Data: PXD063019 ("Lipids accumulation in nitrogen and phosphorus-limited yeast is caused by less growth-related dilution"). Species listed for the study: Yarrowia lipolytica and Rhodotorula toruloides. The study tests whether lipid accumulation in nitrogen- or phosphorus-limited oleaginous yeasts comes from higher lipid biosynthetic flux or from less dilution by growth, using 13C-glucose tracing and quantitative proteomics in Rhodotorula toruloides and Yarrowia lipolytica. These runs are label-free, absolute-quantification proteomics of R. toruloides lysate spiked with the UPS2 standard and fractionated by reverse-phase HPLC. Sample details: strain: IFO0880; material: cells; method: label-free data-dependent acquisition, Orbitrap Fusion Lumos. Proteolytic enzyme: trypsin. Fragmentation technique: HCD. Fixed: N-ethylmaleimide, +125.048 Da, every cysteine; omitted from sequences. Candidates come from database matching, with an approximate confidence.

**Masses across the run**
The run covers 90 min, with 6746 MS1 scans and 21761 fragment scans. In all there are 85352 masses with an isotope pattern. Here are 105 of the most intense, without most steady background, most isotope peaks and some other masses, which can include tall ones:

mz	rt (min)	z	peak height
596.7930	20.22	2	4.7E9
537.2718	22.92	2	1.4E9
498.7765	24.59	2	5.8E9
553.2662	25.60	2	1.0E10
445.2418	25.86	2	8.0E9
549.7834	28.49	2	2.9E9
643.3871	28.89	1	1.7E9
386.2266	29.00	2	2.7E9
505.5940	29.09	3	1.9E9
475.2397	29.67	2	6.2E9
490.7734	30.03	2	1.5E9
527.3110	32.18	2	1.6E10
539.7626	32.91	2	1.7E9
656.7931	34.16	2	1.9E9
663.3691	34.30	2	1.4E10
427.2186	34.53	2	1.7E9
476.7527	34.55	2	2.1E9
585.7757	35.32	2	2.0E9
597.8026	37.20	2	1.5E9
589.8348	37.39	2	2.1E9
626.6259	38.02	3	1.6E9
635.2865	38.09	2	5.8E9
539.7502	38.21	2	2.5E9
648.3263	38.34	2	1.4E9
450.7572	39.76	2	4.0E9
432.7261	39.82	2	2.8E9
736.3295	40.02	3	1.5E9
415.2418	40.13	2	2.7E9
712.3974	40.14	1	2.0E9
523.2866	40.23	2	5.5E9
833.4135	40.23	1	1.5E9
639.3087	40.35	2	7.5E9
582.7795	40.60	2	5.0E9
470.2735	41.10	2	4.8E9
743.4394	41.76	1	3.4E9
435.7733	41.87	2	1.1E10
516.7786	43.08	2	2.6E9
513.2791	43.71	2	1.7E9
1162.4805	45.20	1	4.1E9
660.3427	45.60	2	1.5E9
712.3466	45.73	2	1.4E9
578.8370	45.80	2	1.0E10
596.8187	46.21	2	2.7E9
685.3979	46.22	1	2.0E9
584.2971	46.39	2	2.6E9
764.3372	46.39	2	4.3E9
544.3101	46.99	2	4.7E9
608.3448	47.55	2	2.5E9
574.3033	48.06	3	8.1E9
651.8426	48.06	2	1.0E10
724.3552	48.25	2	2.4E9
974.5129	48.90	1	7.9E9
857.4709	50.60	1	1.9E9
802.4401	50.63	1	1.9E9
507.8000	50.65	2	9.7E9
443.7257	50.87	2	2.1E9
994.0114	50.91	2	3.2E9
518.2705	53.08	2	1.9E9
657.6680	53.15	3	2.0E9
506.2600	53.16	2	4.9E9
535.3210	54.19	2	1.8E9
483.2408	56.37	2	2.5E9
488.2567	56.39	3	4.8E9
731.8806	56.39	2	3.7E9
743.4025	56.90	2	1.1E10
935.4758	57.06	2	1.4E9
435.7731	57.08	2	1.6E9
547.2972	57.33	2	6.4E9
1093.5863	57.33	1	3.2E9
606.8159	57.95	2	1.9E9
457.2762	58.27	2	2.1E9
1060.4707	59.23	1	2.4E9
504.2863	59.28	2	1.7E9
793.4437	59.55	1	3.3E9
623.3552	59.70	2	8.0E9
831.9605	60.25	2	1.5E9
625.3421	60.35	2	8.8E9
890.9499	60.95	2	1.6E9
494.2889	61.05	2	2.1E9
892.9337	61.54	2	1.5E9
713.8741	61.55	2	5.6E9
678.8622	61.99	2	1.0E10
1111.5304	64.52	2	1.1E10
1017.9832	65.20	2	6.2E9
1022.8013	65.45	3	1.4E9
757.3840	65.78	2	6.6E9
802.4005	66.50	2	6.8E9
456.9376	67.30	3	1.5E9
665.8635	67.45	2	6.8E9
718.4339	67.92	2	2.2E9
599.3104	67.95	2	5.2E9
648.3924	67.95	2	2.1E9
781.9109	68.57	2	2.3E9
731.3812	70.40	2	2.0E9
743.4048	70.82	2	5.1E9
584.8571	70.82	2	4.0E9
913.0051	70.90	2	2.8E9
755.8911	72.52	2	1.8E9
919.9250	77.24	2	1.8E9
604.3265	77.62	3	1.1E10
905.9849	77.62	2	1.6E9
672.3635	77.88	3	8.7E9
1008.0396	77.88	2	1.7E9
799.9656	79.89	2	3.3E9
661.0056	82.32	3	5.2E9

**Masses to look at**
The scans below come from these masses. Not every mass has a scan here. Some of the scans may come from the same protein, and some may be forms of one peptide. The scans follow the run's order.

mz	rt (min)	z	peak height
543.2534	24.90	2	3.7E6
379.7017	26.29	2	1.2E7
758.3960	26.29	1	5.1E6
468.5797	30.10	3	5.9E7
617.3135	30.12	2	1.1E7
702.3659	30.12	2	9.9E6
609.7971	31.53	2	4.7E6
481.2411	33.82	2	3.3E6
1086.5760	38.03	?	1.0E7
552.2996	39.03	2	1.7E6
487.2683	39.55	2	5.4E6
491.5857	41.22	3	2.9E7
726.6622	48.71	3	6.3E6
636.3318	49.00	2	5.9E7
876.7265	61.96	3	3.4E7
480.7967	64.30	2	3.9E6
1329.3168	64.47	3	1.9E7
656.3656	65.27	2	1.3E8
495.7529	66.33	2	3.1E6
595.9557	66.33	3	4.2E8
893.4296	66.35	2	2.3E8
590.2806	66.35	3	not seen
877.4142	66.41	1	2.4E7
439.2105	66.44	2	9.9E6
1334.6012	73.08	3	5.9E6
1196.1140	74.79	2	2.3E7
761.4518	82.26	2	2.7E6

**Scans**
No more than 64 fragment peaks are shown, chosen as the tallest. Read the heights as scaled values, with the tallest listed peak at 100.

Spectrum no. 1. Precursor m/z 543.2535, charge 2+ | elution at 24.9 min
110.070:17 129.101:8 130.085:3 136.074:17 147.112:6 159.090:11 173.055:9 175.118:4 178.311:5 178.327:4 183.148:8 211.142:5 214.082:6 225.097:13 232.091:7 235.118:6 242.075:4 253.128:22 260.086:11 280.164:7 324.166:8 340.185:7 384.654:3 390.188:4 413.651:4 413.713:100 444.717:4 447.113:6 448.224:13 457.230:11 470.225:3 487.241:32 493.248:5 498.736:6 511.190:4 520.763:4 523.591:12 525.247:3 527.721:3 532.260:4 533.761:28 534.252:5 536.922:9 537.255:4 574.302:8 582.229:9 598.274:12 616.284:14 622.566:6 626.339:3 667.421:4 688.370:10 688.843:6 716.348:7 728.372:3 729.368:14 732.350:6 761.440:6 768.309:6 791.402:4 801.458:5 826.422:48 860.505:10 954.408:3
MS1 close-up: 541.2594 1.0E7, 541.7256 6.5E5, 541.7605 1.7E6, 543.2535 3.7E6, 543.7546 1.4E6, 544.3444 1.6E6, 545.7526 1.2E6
Fragment assignments:
m/z 110.070: imm. H
m/z 173.055: b2
m/z 183.148: PL-CO internal
m/z 211.142: PL internal
m/z 232.091: a3
m/z 235.118: y2-H2O
m/z 242.075: b3-H2O
m/z 253.128: y2
m/z 260.086: b3
m/z 340.185: PLE internal
m/z 390.188: y3
m/z 413.713: y7++
m/z 448.224: y8-H2O++
m/z 457.230: y8++
m/z 470.225: b5
m/z 487.241: y4
m/z 534.252: parent-H2O++
m/z 574.302: PLEPH internal
m/z 598.274: y5-H2O
m/z 616.284: y5
m/z 729.368: y6
m/z 826.422: y7
Call: DGSPLEPHPH (prob. 0.99)

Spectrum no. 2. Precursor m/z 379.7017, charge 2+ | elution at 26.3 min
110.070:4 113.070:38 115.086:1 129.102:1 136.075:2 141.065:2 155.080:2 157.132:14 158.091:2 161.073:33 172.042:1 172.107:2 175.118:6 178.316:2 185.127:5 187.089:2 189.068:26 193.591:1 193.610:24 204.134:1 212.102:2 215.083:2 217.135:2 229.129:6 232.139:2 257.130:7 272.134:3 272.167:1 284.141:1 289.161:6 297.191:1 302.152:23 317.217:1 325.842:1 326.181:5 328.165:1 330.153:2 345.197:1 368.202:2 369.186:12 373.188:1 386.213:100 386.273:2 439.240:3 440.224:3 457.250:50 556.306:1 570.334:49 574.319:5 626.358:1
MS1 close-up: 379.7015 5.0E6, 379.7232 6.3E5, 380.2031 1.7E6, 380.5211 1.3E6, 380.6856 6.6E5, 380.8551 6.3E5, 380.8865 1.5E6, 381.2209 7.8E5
Fragment assignments:
m/z 155.080: PG internal
m/z 157.132: LA-CO internal
m/z 158.091: y1-NH3
m/z 161.073: a2
m/z 175.118: y1
m/z 185.127: LA internal
m/z 189.068: b2
m/z 193.610: y4++
m/z 212.102: PGG internal
m/z 229.129: y5++
m/z 232.139: y2
m/z 272.134: y3-NH3
m/z 284.141: b3-H2O
m/z 289.161: y3
m/z 302.152: b3
m/z 345.197: a4
m/z 368.202: y4-H2O
m/z 369.186: y4-NH3
m/z 373.188: b4
m/z 386.213: y4
m/z 440.224: y5-NH3
m/z 457.250: y5
m/z 570.334: y6
Call: GMLAPGGR (prob. 0.99)

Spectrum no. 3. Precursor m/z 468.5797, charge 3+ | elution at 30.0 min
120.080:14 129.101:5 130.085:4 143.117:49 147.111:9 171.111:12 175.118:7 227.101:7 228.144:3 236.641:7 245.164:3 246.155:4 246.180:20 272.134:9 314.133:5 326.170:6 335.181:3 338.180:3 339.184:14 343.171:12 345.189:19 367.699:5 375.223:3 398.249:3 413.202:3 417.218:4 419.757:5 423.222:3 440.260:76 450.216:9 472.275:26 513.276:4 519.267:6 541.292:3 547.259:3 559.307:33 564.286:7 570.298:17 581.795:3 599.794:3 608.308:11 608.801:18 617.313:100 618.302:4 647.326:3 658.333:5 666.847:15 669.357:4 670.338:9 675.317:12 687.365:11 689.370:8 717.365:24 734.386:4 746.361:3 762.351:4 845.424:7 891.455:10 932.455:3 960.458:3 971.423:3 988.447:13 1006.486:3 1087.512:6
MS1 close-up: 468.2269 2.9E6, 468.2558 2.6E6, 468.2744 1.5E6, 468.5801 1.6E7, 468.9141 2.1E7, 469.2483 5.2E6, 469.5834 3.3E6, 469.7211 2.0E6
Fragment assignments:
m/z 120.080: imm. F
m/z 129.101: y1-H2O
m/z 130.085: y1-NH3
m/z 143.117: a2
m/z 147.111: y1
m/z 171.111: b2
m/z 227.101: PE internal
m/z 228.144: AR internal
m/z 236.641: y4++
m/z 246.180: y2
m/z 272.134: RD internal
m/z 314.133: SPE internal
m/z 326.170: PEV internal
m/z 335.181: y6-H2O++
m/z 343.171: ARD internal
m/z 375.223: y3
m/z 398.249: b4
m/z 413.202: SPEV internal
m/z 472.275: y4
m/z 513.276: b5
m/z 541.292: y5-H2O
m/z 559.307: y5
m/z 570.298: b6
m/z 581.795: y10++
m/z 608.308: y11-H2O++
m/z 608.801: y11-NH3++
m/z 617.313: y11++
m/z 658.333: y12-NH3++
m/z 666.847: y12++
m/z 669.357: y6-H2O
m/z 670.338: y6-NH3
m/z 687.365: y6
m/z 689.370: a7
m/z 717.365: b7
m/z 845.424: b8
m/z 891.455: y8
m/z 932.455: b9
m/z 1006.486: y9
Call: AVARDGFQSPEVK (prob. 0.99)

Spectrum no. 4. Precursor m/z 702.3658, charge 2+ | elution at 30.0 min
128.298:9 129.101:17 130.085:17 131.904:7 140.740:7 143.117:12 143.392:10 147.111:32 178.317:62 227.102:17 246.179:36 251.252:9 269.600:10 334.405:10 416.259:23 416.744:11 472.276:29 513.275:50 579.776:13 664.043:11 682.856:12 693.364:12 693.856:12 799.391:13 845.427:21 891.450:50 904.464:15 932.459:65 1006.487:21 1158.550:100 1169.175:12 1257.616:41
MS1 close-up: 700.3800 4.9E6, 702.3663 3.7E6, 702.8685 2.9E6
Same neutral mass as scan 3, at another charge and at about the same time. Recurring here: that scan's b5, b8, b9, y1, y2, y4, y8 and y9.
Fragment assignments:
m/z 129.101: y1-H2O
m/z 130.085: y1-NH3
m/z 143.117: a2
m/z 147.111: y1
m/z 227.102: PE internal
m/z 246.179: y2
m/z 472.276: y4
m/z 513.275: b5
m/z 579.776: b11++
m/z 693.364: parent-H2O++
m/z 693.856: parent-NH3++
m/z 845.427: b8
m/z 891.450: y8
m/z 904.464: a9
m/z 932.459: b9
m/z 1006.487: y9
m/z 1158.550: b11
m/z 1257.616: b12
Call: AVARDGFQSPEVK (prob. 0.98)

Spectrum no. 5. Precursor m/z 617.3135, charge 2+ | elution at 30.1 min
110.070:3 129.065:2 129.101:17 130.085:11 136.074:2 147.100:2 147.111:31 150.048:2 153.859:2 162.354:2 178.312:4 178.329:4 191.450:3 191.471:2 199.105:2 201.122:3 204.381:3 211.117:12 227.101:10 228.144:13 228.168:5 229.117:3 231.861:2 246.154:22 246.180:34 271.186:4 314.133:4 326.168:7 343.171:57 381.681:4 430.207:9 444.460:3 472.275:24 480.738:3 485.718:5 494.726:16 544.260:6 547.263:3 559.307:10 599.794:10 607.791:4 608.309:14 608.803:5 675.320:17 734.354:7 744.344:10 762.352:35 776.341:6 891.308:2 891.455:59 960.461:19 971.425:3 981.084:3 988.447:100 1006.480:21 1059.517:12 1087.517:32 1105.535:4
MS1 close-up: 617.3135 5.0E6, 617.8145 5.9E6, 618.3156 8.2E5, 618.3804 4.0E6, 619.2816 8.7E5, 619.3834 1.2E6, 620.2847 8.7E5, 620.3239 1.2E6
Against scan 4, this peptide measures about 170.10 Da lighter. The two peak together, so the shorter may have broken off the longer in the ion source. Shared peaks include that scan's y1, y2, y4, y8 and y9. Shifted by that mass, divided by the ion's charge: scan 4's b5 to 343.171 (b3 here), b8 to 675.320 (b6 here), b9 to 762.352 (b7 here), b11 to 988.447 (b9 here), b11++ to 494.726 (b9++ here).
Fragment assignments:
m/z 129.101: y1-H2O
m/z 130.085: y1-NH3
m/z 147.111: y1
m/z 199.105: PE-CO internal
m/z 201.122: EV-CO internal
m/z 211.117: b2-NH3
m/z 227.101: PE internal
m/z 228.144: b2
m/z 228.168: y2-H2O
m/z 229.117: EV internal
m/z 246.180: y2
m/z 314.133: SPE internal
m/z 326.168: PEV internal
m/z 343.171: b3
m/z 381.681: b7++
m/z 430.207: b8++
m/z 472.275: y4
m/z 485.718: b9-H2O++
m/z 494.726: b9++
m/z 544.260: b10++
m/z 547.263: b5
m/z 559.307: y5
m/z 608.309: parent-H2O++
m/z 608.803: parent-NH3++
m/z 675.320: b6
m/z 734.354: a7
m/z 744.344: b7-H2O
m/z 762.352: b7
m/z 891.455: y8
m/z 971.425: b9-NH3
m/z 988.447: b9
m/z 1006.480: y9
m/z 1059.517: a10
m/z 1087.517: b10
Call: ARDGFQSPEVK (prob. 0.99)

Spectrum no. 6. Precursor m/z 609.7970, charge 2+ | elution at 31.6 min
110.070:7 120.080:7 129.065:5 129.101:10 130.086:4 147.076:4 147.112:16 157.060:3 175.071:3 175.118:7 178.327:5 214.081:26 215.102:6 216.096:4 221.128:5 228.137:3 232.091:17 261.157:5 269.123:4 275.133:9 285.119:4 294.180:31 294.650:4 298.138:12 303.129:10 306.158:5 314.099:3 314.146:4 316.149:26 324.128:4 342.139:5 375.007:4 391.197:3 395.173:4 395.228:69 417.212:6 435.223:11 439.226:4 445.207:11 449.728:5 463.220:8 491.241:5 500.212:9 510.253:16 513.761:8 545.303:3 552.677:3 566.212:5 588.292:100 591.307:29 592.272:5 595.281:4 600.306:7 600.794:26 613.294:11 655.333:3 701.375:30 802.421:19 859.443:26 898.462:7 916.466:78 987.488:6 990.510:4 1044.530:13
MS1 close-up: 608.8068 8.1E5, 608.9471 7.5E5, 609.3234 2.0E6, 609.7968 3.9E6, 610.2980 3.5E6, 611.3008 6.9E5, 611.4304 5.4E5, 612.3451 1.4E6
Fragment assignments:
m/z 129.065: GA internal
m/z 147.076: a2
m/z 157.060: b2-H2O
m/z 175.071: b2
m/z 175.118: y1
m/z 214.081: b3-H2O
m/z 216.096: SGA internal
m/z 232.091: b3
m/z 275.133: a4
m/z 285.119: b4-H2O
m/z 303.129: b4
m/z 306.158: y2
m/z 342.139: b5-H2O
m/z 449.728: y9-H2O++
m/z 491.241: y4
m/z 500.212: b7-H2O
m/z 513.761: y11-H2O++
m/z 588.292: y5
m/z 600.794: parent-H2O++
m/z 613.294: b8-H2O
m/z 701.375: y6
m/z 802.421: y7
m/z 859.443: y8
m/z 898.462: y9-H2O
m/z 916.466: y9
m/z 1044.530: y11
Call: SSGAGGTLPANMR (prob. 0.99)

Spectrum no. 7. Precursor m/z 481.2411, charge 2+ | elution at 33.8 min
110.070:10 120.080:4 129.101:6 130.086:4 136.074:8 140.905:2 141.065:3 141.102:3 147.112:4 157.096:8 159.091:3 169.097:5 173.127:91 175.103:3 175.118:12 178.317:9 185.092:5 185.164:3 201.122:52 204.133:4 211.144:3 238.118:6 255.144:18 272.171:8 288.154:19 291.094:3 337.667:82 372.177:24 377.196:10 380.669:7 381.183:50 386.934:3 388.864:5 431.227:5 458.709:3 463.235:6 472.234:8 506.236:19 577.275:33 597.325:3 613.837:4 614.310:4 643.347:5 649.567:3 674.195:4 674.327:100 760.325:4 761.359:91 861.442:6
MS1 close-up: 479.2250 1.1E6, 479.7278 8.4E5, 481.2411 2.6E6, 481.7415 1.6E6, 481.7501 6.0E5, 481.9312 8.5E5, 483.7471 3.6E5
Fragment assignments:
m/z 141.102: PA-CO internal
m/z 157.096: SP-CO internal
m/z 169.097: PA internal
m/z 173.127: a2
m/z 175.118: y1
m/z 185.092: SP internal
m/z 201.122: b2
m/z 288.154: b3
m/z 337.667: y6++
m/z 372.177: y7-H2O++
m/z 377.196: y3
m/z 381.183: y7++
m/z 472.234: parent-H2O++
m/z 506.236: y4
m/z 577.275: y5
m/z 674.327: y6
m/z 761.359: y7
Call: SLSPAEMAR (prob. 0.99)

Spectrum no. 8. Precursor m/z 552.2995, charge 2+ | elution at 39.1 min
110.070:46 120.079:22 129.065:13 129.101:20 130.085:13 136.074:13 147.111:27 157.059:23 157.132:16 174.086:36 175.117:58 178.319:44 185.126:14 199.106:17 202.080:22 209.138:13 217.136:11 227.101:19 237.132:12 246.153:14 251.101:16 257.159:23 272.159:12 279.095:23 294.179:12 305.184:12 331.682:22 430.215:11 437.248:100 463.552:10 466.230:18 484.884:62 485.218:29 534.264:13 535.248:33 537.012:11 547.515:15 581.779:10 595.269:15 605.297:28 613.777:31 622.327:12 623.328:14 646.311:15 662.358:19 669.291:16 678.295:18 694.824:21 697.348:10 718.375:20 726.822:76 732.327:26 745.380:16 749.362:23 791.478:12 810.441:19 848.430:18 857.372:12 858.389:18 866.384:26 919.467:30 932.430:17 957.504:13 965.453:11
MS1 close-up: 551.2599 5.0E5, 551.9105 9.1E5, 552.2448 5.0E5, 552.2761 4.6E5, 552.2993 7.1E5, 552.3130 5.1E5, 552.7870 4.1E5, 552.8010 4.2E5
Fragment assignments:
m/z 129.101: y1-H2O
m/z 130.085: y1-NH3
m/z 147.111: y1
m/z 157.132: a2
m/z 185.126: b2
m/z 305.184: y3
m/z 732.327: y7-NH3
m/z 749.362: y7
m/z 848.430: y8
m/z 919.467: y9
m/z 957.504: b10
Call: ALAVEDVTSAK (prob. 0.75)

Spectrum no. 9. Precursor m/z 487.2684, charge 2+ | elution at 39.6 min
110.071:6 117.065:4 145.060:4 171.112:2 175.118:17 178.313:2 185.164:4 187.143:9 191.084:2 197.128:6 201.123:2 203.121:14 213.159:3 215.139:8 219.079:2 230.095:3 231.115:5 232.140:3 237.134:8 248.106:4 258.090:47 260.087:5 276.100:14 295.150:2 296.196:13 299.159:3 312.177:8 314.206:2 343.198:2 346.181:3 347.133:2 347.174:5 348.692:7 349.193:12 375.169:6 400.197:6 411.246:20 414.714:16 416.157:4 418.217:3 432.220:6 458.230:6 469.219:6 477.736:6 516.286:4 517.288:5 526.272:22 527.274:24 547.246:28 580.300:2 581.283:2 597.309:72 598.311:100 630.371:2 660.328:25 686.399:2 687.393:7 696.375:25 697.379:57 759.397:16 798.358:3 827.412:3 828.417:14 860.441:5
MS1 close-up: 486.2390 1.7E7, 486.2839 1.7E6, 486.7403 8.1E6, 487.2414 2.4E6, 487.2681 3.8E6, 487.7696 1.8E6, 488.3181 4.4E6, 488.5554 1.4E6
Fragment assignments:
m/z 175.118: y1
m/z 187.143: a2
m/z 197.128: b2-H2O
m/z 215.139: b2
m/z 232.140: y2
m/z 296.196: b3-H2O
m/z 314.206: b3
m/z 432.220: y4
m/z 547.246: y5
m/z 660.328: y6
m/z 759.397: y7
m/z 860.441: y8
Call: LTVLN(deam)AEGR (prob. 0.99)

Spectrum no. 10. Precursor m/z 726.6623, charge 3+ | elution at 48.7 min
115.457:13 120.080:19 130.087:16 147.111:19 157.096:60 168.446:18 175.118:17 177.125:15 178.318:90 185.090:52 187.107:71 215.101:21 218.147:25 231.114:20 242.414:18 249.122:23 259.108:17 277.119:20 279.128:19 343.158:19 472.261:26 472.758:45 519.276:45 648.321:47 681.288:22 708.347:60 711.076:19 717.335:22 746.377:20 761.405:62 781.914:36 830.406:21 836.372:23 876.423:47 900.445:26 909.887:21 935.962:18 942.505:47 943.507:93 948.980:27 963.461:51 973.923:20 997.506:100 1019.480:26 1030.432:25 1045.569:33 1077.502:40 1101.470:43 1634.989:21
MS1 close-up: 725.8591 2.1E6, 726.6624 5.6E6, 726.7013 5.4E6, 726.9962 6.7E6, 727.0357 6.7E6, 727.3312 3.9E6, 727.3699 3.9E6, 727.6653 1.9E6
Fragment assignments:
m/z 120.080: imm. F
m/z 130.087: y1-NH3
m/z 147.111: y1
m/z 187.107: a2
m/z 215.101: b2
m/z 218.147: y2
m/z 343.158: b3
m/z 519.276: y5
m/z 648.321: y6
m/z 761.405: y7
m/z 836.372: y17-NH3++
m/z 876.423: y8
m/z 909.887: y18-NH3++
m/z 963.461: y9
m/z 973.923: y19-NH3++
m/z 1030.432: b10
m/z 1077.502: y10
m/z 1101.470: b11
Call: DVQFGHAGSMANSDLETAEAK (prob. 0.99)

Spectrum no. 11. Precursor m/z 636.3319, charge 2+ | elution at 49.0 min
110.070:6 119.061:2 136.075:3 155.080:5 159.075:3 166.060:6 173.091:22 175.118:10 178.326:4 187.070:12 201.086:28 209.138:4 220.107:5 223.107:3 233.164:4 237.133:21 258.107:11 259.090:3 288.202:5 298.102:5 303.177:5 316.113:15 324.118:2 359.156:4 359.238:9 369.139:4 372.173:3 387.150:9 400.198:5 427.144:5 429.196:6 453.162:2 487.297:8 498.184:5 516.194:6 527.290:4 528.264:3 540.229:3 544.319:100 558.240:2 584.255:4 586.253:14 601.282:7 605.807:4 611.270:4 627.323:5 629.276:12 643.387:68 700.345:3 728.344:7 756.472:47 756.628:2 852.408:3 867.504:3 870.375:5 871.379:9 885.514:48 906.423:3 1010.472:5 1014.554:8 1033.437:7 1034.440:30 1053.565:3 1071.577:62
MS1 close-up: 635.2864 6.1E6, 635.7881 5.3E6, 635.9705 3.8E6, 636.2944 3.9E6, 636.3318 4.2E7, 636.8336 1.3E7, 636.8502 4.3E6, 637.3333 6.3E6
Fragment assignments:
m/z 159.075: EG-CO internal
m/z 173.091: a2
m/z 175.118: y1
m/z 187.070: EG internal
m/z 201.086: b2
m/z 258.107: b3
m/z 259.090: EE internal
m/z 288.202: y2
m/z 298.102: EGE-H2O internal
m/z 316.113: EGE internal
m/z 359.156: a4
m/z 359.238: y3
m/z 369.139: b4-H2O
m/z 372.173: EEL internal
m/z 387.150: b4
m/z 429.196: GEEL internal
m/z 487.297: y4
m/z 498.184: b5-H2O
m/z 516.194: b5
m/z 527.290: y5-NH3
m/z 544.319: y5
m/z 601.282: a6
m/z 611.270: b6-H2O
m/z 627.323: parent-H2O++
m/z 629.276: b6
m/z 643.387: y6
m/z 700.345: a7
m/z 728.344: b7
m/z 756.472: y7
m/z 867.504: y8-H2O
m/z 885.514: y8
m/z 1014.554: y9
m/z 1053.565: y10-H2O
m/z 1071.577: y10
Call: AEGEELVGQALR (prob. 0.99)
Another precursor seems to contribute: VHYSSMFDAGR, 2+, precursor 635.29. Ions: b2 237.133, y3 303.177, b3 400.198, y8 870.375, y9 1033.437

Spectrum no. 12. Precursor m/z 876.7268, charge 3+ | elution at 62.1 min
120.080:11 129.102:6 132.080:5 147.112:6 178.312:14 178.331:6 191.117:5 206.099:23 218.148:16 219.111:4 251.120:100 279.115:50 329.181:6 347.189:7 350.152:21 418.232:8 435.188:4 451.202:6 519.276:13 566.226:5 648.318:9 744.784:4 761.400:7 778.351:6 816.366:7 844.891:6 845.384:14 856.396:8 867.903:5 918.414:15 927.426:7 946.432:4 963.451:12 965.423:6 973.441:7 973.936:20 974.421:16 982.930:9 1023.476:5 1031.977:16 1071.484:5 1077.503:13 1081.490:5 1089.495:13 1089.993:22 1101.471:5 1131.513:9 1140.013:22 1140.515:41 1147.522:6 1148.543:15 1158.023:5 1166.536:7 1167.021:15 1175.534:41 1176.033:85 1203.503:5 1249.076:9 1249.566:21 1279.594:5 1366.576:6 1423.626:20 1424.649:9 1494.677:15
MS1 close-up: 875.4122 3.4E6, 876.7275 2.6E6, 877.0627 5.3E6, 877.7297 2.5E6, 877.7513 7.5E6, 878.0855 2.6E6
Against scan 10, this peptide measures about 450.19 Da heavier. Shared peaks include that scan's y1, y2, y5, y6, y7, y9 and y10.
Fragment assignments:
m/z 120.080: imm. F
m/z 129.102: y1-H2O
m/z 147.112: y1
m/z 191.117: FA-CO internal
m/z 218.148: y2
m/z 219.111: FA internal
m/z 251.120: a2
m/z 279.115: b2
m/z 329.181: y3-H2O
m/z 347.189: y3
m/z 350.152: b3
m/z 418.232: y4
m/z 435.188: FATD internal
m/z 451.202: b4
m/z 519.276: y5
m/z 566.226: b5
m/z 648.318: y6
m/z 761.400: y7
m/z 816.366: y16++
m/z 844.891: y17++
m/z 918.414: y18++
m/z 946.432: y9-NH3
m/z 963.451: y9
m/z 973.441: y19-H2O++
m/z 973.936: y19-NH3++
m/z 1023.476: y20-NH3++
m/z 1031.977: y20++
m/z 1077.503: y10
m/z 1089.495: y21++
m/z 1089.993: y21++ M+1
m/z 1131.513: y11-NH3
m/z 1140.013: y22++
m/z 1140.515: y22++ M+1
m/z 1148.543: y11
m/z 1166.536: y23-H2O++
m/z 1167.021: y23-NH3++
m/z 1175.534: y23++
m/z 1176.033: y23++ M+1
m/z 1249.076: y24++
m/z 1249.566: y24++ M+1
m/z 1279.594: y12
m/z 1423.626: y14
m/z 1494.677: y15
Call: MFATDVQFGHAGSMANSDLETAEAK (prob. 0.99)

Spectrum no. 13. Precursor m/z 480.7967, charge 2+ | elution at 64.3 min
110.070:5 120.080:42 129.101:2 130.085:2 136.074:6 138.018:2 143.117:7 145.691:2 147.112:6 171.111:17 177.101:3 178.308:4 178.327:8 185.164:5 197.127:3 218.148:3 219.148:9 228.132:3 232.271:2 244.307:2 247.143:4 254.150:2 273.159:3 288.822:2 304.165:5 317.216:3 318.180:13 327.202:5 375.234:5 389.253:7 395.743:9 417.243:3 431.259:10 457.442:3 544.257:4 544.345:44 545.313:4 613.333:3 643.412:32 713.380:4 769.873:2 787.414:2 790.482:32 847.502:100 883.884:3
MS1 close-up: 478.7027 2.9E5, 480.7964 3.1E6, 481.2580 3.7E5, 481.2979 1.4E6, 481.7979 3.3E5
Fragment assignments:
m/z 120.080: imm. F
m/z 129.101: y1-H2O
m/z 130.085: y1-NH3
m/z 143.117: a2
m/z 147.112: y1
m/z 171.111: b2
m/z 218.148: y2
m/z 219.148: FV-CO internal
m/z 228.132: LN internal
m/z 247.143: FV internal
m/z 304.165: GFV internal
m/z 317.216: y3
m/z 318.180: b3
m/z 327.202: VLN internal
m/z 389.253: a4
m/z 395.743: y7++
m/z 417.243: b4
m/z 431.259: y4
m/z 544.345: y5
m/z 643.412: y6
m/z 790.482: y7
m/z 847.502: y8
Call: IGFVLNVAK (prob. 0.99)

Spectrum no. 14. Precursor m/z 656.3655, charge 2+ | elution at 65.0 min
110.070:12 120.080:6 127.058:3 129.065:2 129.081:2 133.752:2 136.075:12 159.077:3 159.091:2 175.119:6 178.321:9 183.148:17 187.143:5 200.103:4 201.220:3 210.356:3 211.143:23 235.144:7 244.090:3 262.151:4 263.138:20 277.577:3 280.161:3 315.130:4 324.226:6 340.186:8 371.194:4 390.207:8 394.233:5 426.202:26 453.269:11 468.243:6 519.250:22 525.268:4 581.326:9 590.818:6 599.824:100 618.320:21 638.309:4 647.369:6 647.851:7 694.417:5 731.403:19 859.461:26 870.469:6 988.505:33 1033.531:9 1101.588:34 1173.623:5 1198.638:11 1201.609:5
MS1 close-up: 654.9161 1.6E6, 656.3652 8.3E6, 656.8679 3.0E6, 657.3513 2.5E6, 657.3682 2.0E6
Fragment assignments:
m/z 175.119: y1
m/z 183.148: a2
m/z 211.143: b2
m/z 262.151: y2
m/z 324.226: b3
m/z 340.186: PLE internal
m/z 371.194: LEQ internal
m/z 390.207: y3
m/z 453.269: b4
m/z 468.243: PLEQ internal
m/z 519.250: y4
m/z 581.326: b5
m/z 590.818: y10-H2O++
m/z 599.824: y10++
m/z 618.320: y5
m/z 647.851: parent-NH3++
m/z 694.417: b6
m/z 731.403: y6
m/z 859.461: y7
m/z 988.505: y8
m/z 1101.588: y9
m/z 1198.638: y10
Call: LPLEQLVEQSR (prob. 0.99)

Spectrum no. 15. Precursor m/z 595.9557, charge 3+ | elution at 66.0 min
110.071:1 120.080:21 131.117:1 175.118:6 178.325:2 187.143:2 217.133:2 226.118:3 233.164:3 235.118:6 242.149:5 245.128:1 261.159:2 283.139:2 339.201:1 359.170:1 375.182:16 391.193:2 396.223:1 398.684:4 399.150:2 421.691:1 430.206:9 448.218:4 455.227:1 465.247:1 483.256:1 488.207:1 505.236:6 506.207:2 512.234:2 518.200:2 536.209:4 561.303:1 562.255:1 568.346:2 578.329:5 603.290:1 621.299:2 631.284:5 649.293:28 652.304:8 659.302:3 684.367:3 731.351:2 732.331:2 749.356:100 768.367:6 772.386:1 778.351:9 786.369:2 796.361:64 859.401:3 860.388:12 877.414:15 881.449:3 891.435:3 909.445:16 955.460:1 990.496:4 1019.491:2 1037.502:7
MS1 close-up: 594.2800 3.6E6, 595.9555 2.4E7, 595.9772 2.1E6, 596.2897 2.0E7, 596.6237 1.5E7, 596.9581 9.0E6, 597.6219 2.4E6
Fragment assignments:
m/z 110.071: imm. H
m/z 120.080: imm. F
m/z 175.118: y1
m/z 217.133: PF-CO internal
m/z 226.118: QP internal
m/z 233.164: IF-CO internal
m/z 235.118: b2
m/z 242.149: IQ internal
m/z 245.128: PF internal
m/z 261.159: IF internal
m/z 339.201: IQP internal
m/z 359.170: PFN internal
m/z 375.182: y6++
m/z 391.193: y3
m/z 398.684: b7++
m/z 399.150: PADD internal
m/z 430.206: y7-H2O++
m/z 455.227: b8++
m/z 488.207: y4-NH3
m/z 505.236: y4
m/z 512.234: PADDI internal
m/z 518.200: b5-H2O
m/z 536.209: b5
m/z 621.299: a6
m/z 631.284: b6-H2O
m/z 649.293: b6
m/z 652.304: y5
m/z 659.302: PADDIF internal
m/z 731.351: y6-H2O
m/z 732.331: y6-NH3
m/z 749.356: y6
m/z 768.367: a7
m/z 778.351: b7-H2O
m/z 796.361: b7
m/z 859.401: y7-H2O
m/z 860.388: y7-NH3
m/z 877.414: y7
m/z 881.449: a8
m/z 891.435: b8-H2O
m/z 909.445: b8
m/z 990.496: y8
m/z 1019.491: b9-H2O
m/z 1037.502: b9
Call: HPADDIFIQPFNTDR (prob. 0.99)

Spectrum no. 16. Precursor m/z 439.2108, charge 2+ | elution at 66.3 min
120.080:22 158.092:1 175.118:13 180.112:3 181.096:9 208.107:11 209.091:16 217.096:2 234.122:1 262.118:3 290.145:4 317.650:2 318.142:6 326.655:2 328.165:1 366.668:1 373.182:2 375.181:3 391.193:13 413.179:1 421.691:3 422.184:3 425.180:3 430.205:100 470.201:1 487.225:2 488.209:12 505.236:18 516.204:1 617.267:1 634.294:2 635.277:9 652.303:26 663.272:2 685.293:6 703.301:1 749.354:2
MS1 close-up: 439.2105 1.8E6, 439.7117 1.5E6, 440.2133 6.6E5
Relative to scan 15, this peptide measures about 908.44 Da lighter. Recurring here: scan 15's y1, y3, y4, y5, y6 and y6++.
Fragment assignments:
m/z 120.080: imm. F
m/z 158.092: y1-NH3
m/z 175.118: y1
m/z 208.107: b2-H2O
m/z 209.091: b2-NH3
m/z 234.122: FN-CO internal
m/z 262.118: FN internal
m/z 290.145: y2
m/z 317.650: y5-H2O++
m/z 318.142: y5-NH3++
m/z 326.655: y5++
m/z 366.668: y6-NH3++
m/z 373.182: b3
m/z 375.181: y6++
m/z 391.193: y3
m/z 430.205: parent-H2O++
m/z 470.201: b4-NH3
m/z 487.225: b4
m/z 488.209: y4-NH3
m/z 505.236: y4
m/z 634.294: y5-H2O
m/z 635.277: y5-NH3
m/z 652.303: y5
m/z 685.293: b6-H2O
m/z 703.301: b6
m/z 749.354: y6
Call: QPFNTDR (prob. 0.99)

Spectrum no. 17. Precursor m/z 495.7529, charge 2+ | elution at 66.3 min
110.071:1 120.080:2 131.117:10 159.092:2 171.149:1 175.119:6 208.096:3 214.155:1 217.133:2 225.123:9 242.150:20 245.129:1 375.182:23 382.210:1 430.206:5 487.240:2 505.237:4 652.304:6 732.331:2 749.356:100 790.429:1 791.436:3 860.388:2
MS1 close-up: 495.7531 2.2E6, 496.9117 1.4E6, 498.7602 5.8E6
Against scan 16, the neutral mass is about 113.08 Da heavier. Recurring here: scan 16's y1, y4, y5, y6 and y6++.
Fragment assignments:
m/z 120.080: imm. F
m/z 175.119: y1
m/z 214.155: a2
m/z 217.133: PF-CO internal
m/z 225.123: b2-NH3
m/z 242.150: b2
m/z 245.129: PF internal
m/z 375.182: y6++
m/z 430.206: y7-H2O++
m/z 487.240: parent-NH3++
m/z 505.237: y4
m/z 652.304: y5
m/z 732.331: y6-NH3
m/z 749.356: y6
m/z 860.388: y7-NH3
Call: IQPFNTDR (prob. 0.99)

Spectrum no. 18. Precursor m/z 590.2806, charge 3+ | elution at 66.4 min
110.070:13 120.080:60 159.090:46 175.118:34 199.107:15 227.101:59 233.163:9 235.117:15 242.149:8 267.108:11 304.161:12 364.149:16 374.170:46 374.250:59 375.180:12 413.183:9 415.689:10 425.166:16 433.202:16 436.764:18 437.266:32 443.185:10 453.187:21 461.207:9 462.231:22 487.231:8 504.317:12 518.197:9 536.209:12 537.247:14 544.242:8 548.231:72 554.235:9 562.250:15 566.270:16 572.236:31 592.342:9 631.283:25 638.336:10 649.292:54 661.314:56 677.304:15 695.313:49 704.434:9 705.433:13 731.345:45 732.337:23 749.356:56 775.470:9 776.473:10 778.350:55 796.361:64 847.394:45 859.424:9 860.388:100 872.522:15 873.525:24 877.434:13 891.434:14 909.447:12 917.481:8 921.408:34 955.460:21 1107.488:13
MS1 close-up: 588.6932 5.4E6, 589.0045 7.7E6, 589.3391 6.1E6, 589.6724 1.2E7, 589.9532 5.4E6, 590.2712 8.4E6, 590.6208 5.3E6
Relative to scan 15, this peptide measures about 17.03 Da lighter. Recurring here: scan 15's b2, b5, b6, b7, b8, y1, y6 and y6++. Shifted by that mass: scan 15's y7 to 860.388.
Fragment assignments:
m/z 110.070: imm. H
m/z 120.080: imm. F
m/z 175.118: y1
m/z 235.117: b2
m/z 374.170: y3-NH3
m/z 375.180: y6++
m/z 487.231: y8++
m/z 518.197: b5-H2O
m/z 536.209: b5
m/z 631.283: b6-H2O
m/z 649.292: b6
m/z 731.345: y6-H2O
m/z 732.337: y12++
m/z 749.356: y6
m/z 778.350: b7-H2O
m/z 796.361: b7
m/z 860.388: y7
m/z 891.434: b8-H2O
m/z 909.447: b8
m/z 955.460: y8-H2O
Call: HPADDIFIQ(-nh3)PFNTDR (prob. 0.90)

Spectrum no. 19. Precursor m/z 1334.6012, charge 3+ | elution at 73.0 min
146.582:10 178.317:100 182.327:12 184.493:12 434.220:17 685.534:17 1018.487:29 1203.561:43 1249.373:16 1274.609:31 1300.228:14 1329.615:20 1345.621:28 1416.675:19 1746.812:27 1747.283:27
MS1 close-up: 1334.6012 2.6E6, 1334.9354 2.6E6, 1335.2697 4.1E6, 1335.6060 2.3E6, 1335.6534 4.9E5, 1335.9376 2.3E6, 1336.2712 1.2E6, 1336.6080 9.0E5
Fragment assignments:
m/z 434.220: y3
m/z 1018.487: y9
m/z 1203.561: y12
m/z 1274.609: y13
m/z 1345.621: y14
m/z 1416.675: y15
m/z 1746.812: y32++
Call: SYTGTPNQAEEADRFFQMQQQQAAAGGAGPLAMDQMR (prob. 0.60)

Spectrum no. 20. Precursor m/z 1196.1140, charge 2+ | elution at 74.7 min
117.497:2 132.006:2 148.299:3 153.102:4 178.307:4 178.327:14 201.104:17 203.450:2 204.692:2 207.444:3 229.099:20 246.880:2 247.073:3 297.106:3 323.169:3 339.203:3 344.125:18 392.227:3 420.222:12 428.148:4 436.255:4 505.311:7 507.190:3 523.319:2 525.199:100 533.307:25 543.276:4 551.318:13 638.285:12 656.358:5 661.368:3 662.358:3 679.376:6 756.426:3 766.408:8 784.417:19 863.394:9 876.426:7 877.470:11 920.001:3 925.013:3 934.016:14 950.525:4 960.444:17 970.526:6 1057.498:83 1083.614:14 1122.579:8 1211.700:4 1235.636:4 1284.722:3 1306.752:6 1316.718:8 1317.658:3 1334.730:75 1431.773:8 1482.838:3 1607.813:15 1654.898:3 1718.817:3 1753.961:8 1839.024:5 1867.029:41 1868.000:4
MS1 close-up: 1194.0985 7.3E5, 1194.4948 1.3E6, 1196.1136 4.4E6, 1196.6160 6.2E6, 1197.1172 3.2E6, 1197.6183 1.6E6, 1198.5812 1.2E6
Fragment assignments:
m/z 201.104: PM-CO internal
m/z 229.099: PM internal
m/z 247.073: MD internal
m/z 297.106: y2
m/z 323.169: PPQ internal
m/z 339.203: IQP internal
m/z 344.125: PMD internal
m/z 420.222: PPPQ internal
m/z 428.148: y3
m/z 436.255: PPQI internal
m/z 507.190: y4-H2O
m/z 525.199: y4
m/z 533.307: PPPQI internal
m/z 543.276: b6
m/z 551.318: PKPEV internal
m/z 638.285: y5
m/z 656.358: b7
m/z 756.426: a8
m/z 766.408: b8-H2O
m/z 784.417: b8
m/z 863.394: y7
m/z 877.470: b17++
m/z 925.013: b18-H2O++
m/z 934.016: b18++
m/z 960.444: y8
m/z 1057.498: y9
m/z 1316.718: b13-H2O
m/z 1334.730: b13
m/z 1431.773: b14
m/z 1607.813: y14
m/z 1718.817: y15-NH3
m/z 1753.961: b17
m/z 1839.024: a18
m/z 1867.029: b18
Call: LVGDGTIQPKPEVPPPQIPMDY (prob. 0.90)

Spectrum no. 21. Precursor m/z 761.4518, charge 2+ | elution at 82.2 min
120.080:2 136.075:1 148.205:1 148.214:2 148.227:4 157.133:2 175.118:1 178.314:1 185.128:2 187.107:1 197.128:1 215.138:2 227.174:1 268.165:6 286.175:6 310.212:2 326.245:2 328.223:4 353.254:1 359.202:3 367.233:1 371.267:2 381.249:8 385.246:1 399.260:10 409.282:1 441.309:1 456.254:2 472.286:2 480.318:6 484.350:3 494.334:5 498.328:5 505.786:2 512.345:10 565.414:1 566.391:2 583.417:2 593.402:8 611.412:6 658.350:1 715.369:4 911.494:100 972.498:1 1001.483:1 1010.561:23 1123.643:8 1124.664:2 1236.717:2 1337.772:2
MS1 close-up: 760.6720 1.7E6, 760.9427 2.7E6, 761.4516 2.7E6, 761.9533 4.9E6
Fragment assignments:
m/z 157.133: a2
m/z 175.118: y1
m/z 185.128: b2
m/z 197.128: VP internal
m/z 215.138: LT internal
m/z 227.174: LL internal
m/z 268.165: b3-H2O
m/z 286.175: b3
m/z 310.212: LVP internal
m/z 326.245: LLV internal
m/z 328.223: LTL internal
m/z 359.202: y3
m/z 371.267: a4
m/z 381.249: b4-H2O
m/z 399.260: b4
m/z 409.282: LVPV internal
m/z 441.309: LTLL internal
m/z 456.254: y9++
m/z 472.286: y4
m/z 484.350: a5
m/z 494.334: b5-H2O
m/z 505.786: y10++
m/z 512.345: b5
m/z 583.417: a6
m/z 593.402: b6-H2O
m/z 611.412: b6
m/z 658.350: y6
m/z 715.369: y7
m/z 911.494: y9
m/z 1010.561: y10
m/z 1123.643: y11
m/z 1236.717: y12
m/z 1337.772: y13
Call: ALTLLVPVGGELPSR (prob. 0.99)

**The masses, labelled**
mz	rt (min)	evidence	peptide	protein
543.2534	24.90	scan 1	DGSPLEPHPH	Uncharacterized protein (A0A0K3C9B2)
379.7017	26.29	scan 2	GMLAPGGR	Uncharacterized protein (A0A0K3C9B2)
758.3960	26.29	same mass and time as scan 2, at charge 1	GMLAPGGR	Uncharacterized protein (A0A0K3C9B2)
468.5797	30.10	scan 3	AVARDGFQSPEVK	ATP-citrate synthase (A0A0K3CJ29)
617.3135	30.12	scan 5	ARDGFQSPEVK	ATP-citrate synthase (A0A0K3CJ29)
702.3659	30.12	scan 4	AVARDGFQSPEVK	ATP-citrate synthase (A0A0K3CJ29)
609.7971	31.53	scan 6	SSGAGGTLPANMR	Uncharacterized protein (A0A0K3C9B2)
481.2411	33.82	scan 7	SLSPAEMAR	Peroxisomal targeting signal receptor (A0A0K3CRU3)
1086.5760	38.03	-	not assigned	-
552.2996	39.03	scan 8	ALAVEDVTSAK (uncertain)	ATP-citrate synthase (A0A0K3CJ29), if the peptide is right
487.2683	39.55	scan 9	LTVLN(deam)AEGR	ATP-citrate synthase (A0A0K3CJ29)
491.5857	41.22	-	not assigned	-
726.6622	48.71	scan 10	DVQFGHAGSMANSDLETAEAK	ATP-citrate synthase (A0A0K3CJ29)
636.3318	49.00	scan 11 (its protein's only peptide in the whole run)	AEGEELVGQALR	BY PROTMAP: gi|472585138|gb|EMS22704.1| GCN5-related N-acetyltransferase (GNAT) [Rhodosporidium toruloides NP11] gi|647400097|emb|CDR45204.1| RHTO0S10e06744g1_1 [Rhodosporidium toruloides] (A0A0K3CJK4) (rests on one peptide)
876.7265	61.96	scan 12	MFATDVQFGHAGSMANSDLETAEAK	ATP-citrate synthase (A0A0K3CJ29)
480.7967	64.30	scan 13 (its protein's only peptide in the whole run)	IGFVLNVAK	protein-tyrosine-phosphatase (A0A061AEV2) (rests on one peptide)
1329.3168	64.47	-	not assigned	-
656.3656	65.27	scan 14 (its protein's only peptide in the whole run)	LPLEQLVEQSR	Nucleotide-diphospho-sugar transferase domain-containing protein (A0A2S9ZYA6) (rests on one peptide)
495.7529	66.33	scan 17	IQPFNTDR	ATP-citrate synthase (A0A0K3CJ29)
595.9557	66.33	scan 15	HPADDIFIQPFNTDR	ATP-citrate synthase (A0A0K3CJ29)
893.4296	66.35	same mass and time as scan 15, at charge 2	HPADDIFIQPFNTDR	ATP-citrate synthase (A0A0K3CJ29)
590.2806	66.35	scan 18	HPADDIFIQ(-nh3)PFNTDR	ATP-citrate synthase (A0A0K3CJ29)
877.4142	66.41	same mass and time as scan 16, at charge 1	QPFNTDR	ATP-citrate synthase (A0A0K3CJ29)
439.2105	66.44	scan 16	QPFNTDR	ATP-citrate synthase (A0A0K3CJ29)
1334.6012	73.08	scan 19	SYTGTPNQAEEADRFFQMQQQQAAAGGAGPLAMDQMR (uncertain)	Peroxisomal targeting signal receptor (A0A0K3CRU3), if the peptide is right
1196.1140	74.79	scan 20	LVGDGTIQPKPEVPPPQIPMDY	ATP-citrate synthase (A0A0K3CJ29)
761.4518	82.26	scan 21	ALTLLVPVGGELPSR	ATP-citrate synthase (A0A0K3CJ29)

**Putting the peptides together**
- Scans 1, 2 and 6: 3 peptides of Uncharacterized protein (FGENESH: predicted gene_2.503, A0A0K3C9B2). These scans cover residues 57-66, 124-136 and 203-210 of its 305 residues.
- Scans 3, 4, 5, 9, 10, 12, 15, 16, 17, 18, 20 and 21: 10 peptides of ATP-citrate synthase (FGENESH: predicted gene_11.31, A0A0K3CJ29). These scans cover residues 29-41, 163-177, 314-322, 801-825, 854-875 and 1136-1150 of its 1157 residues. Scan 8 may belong here too.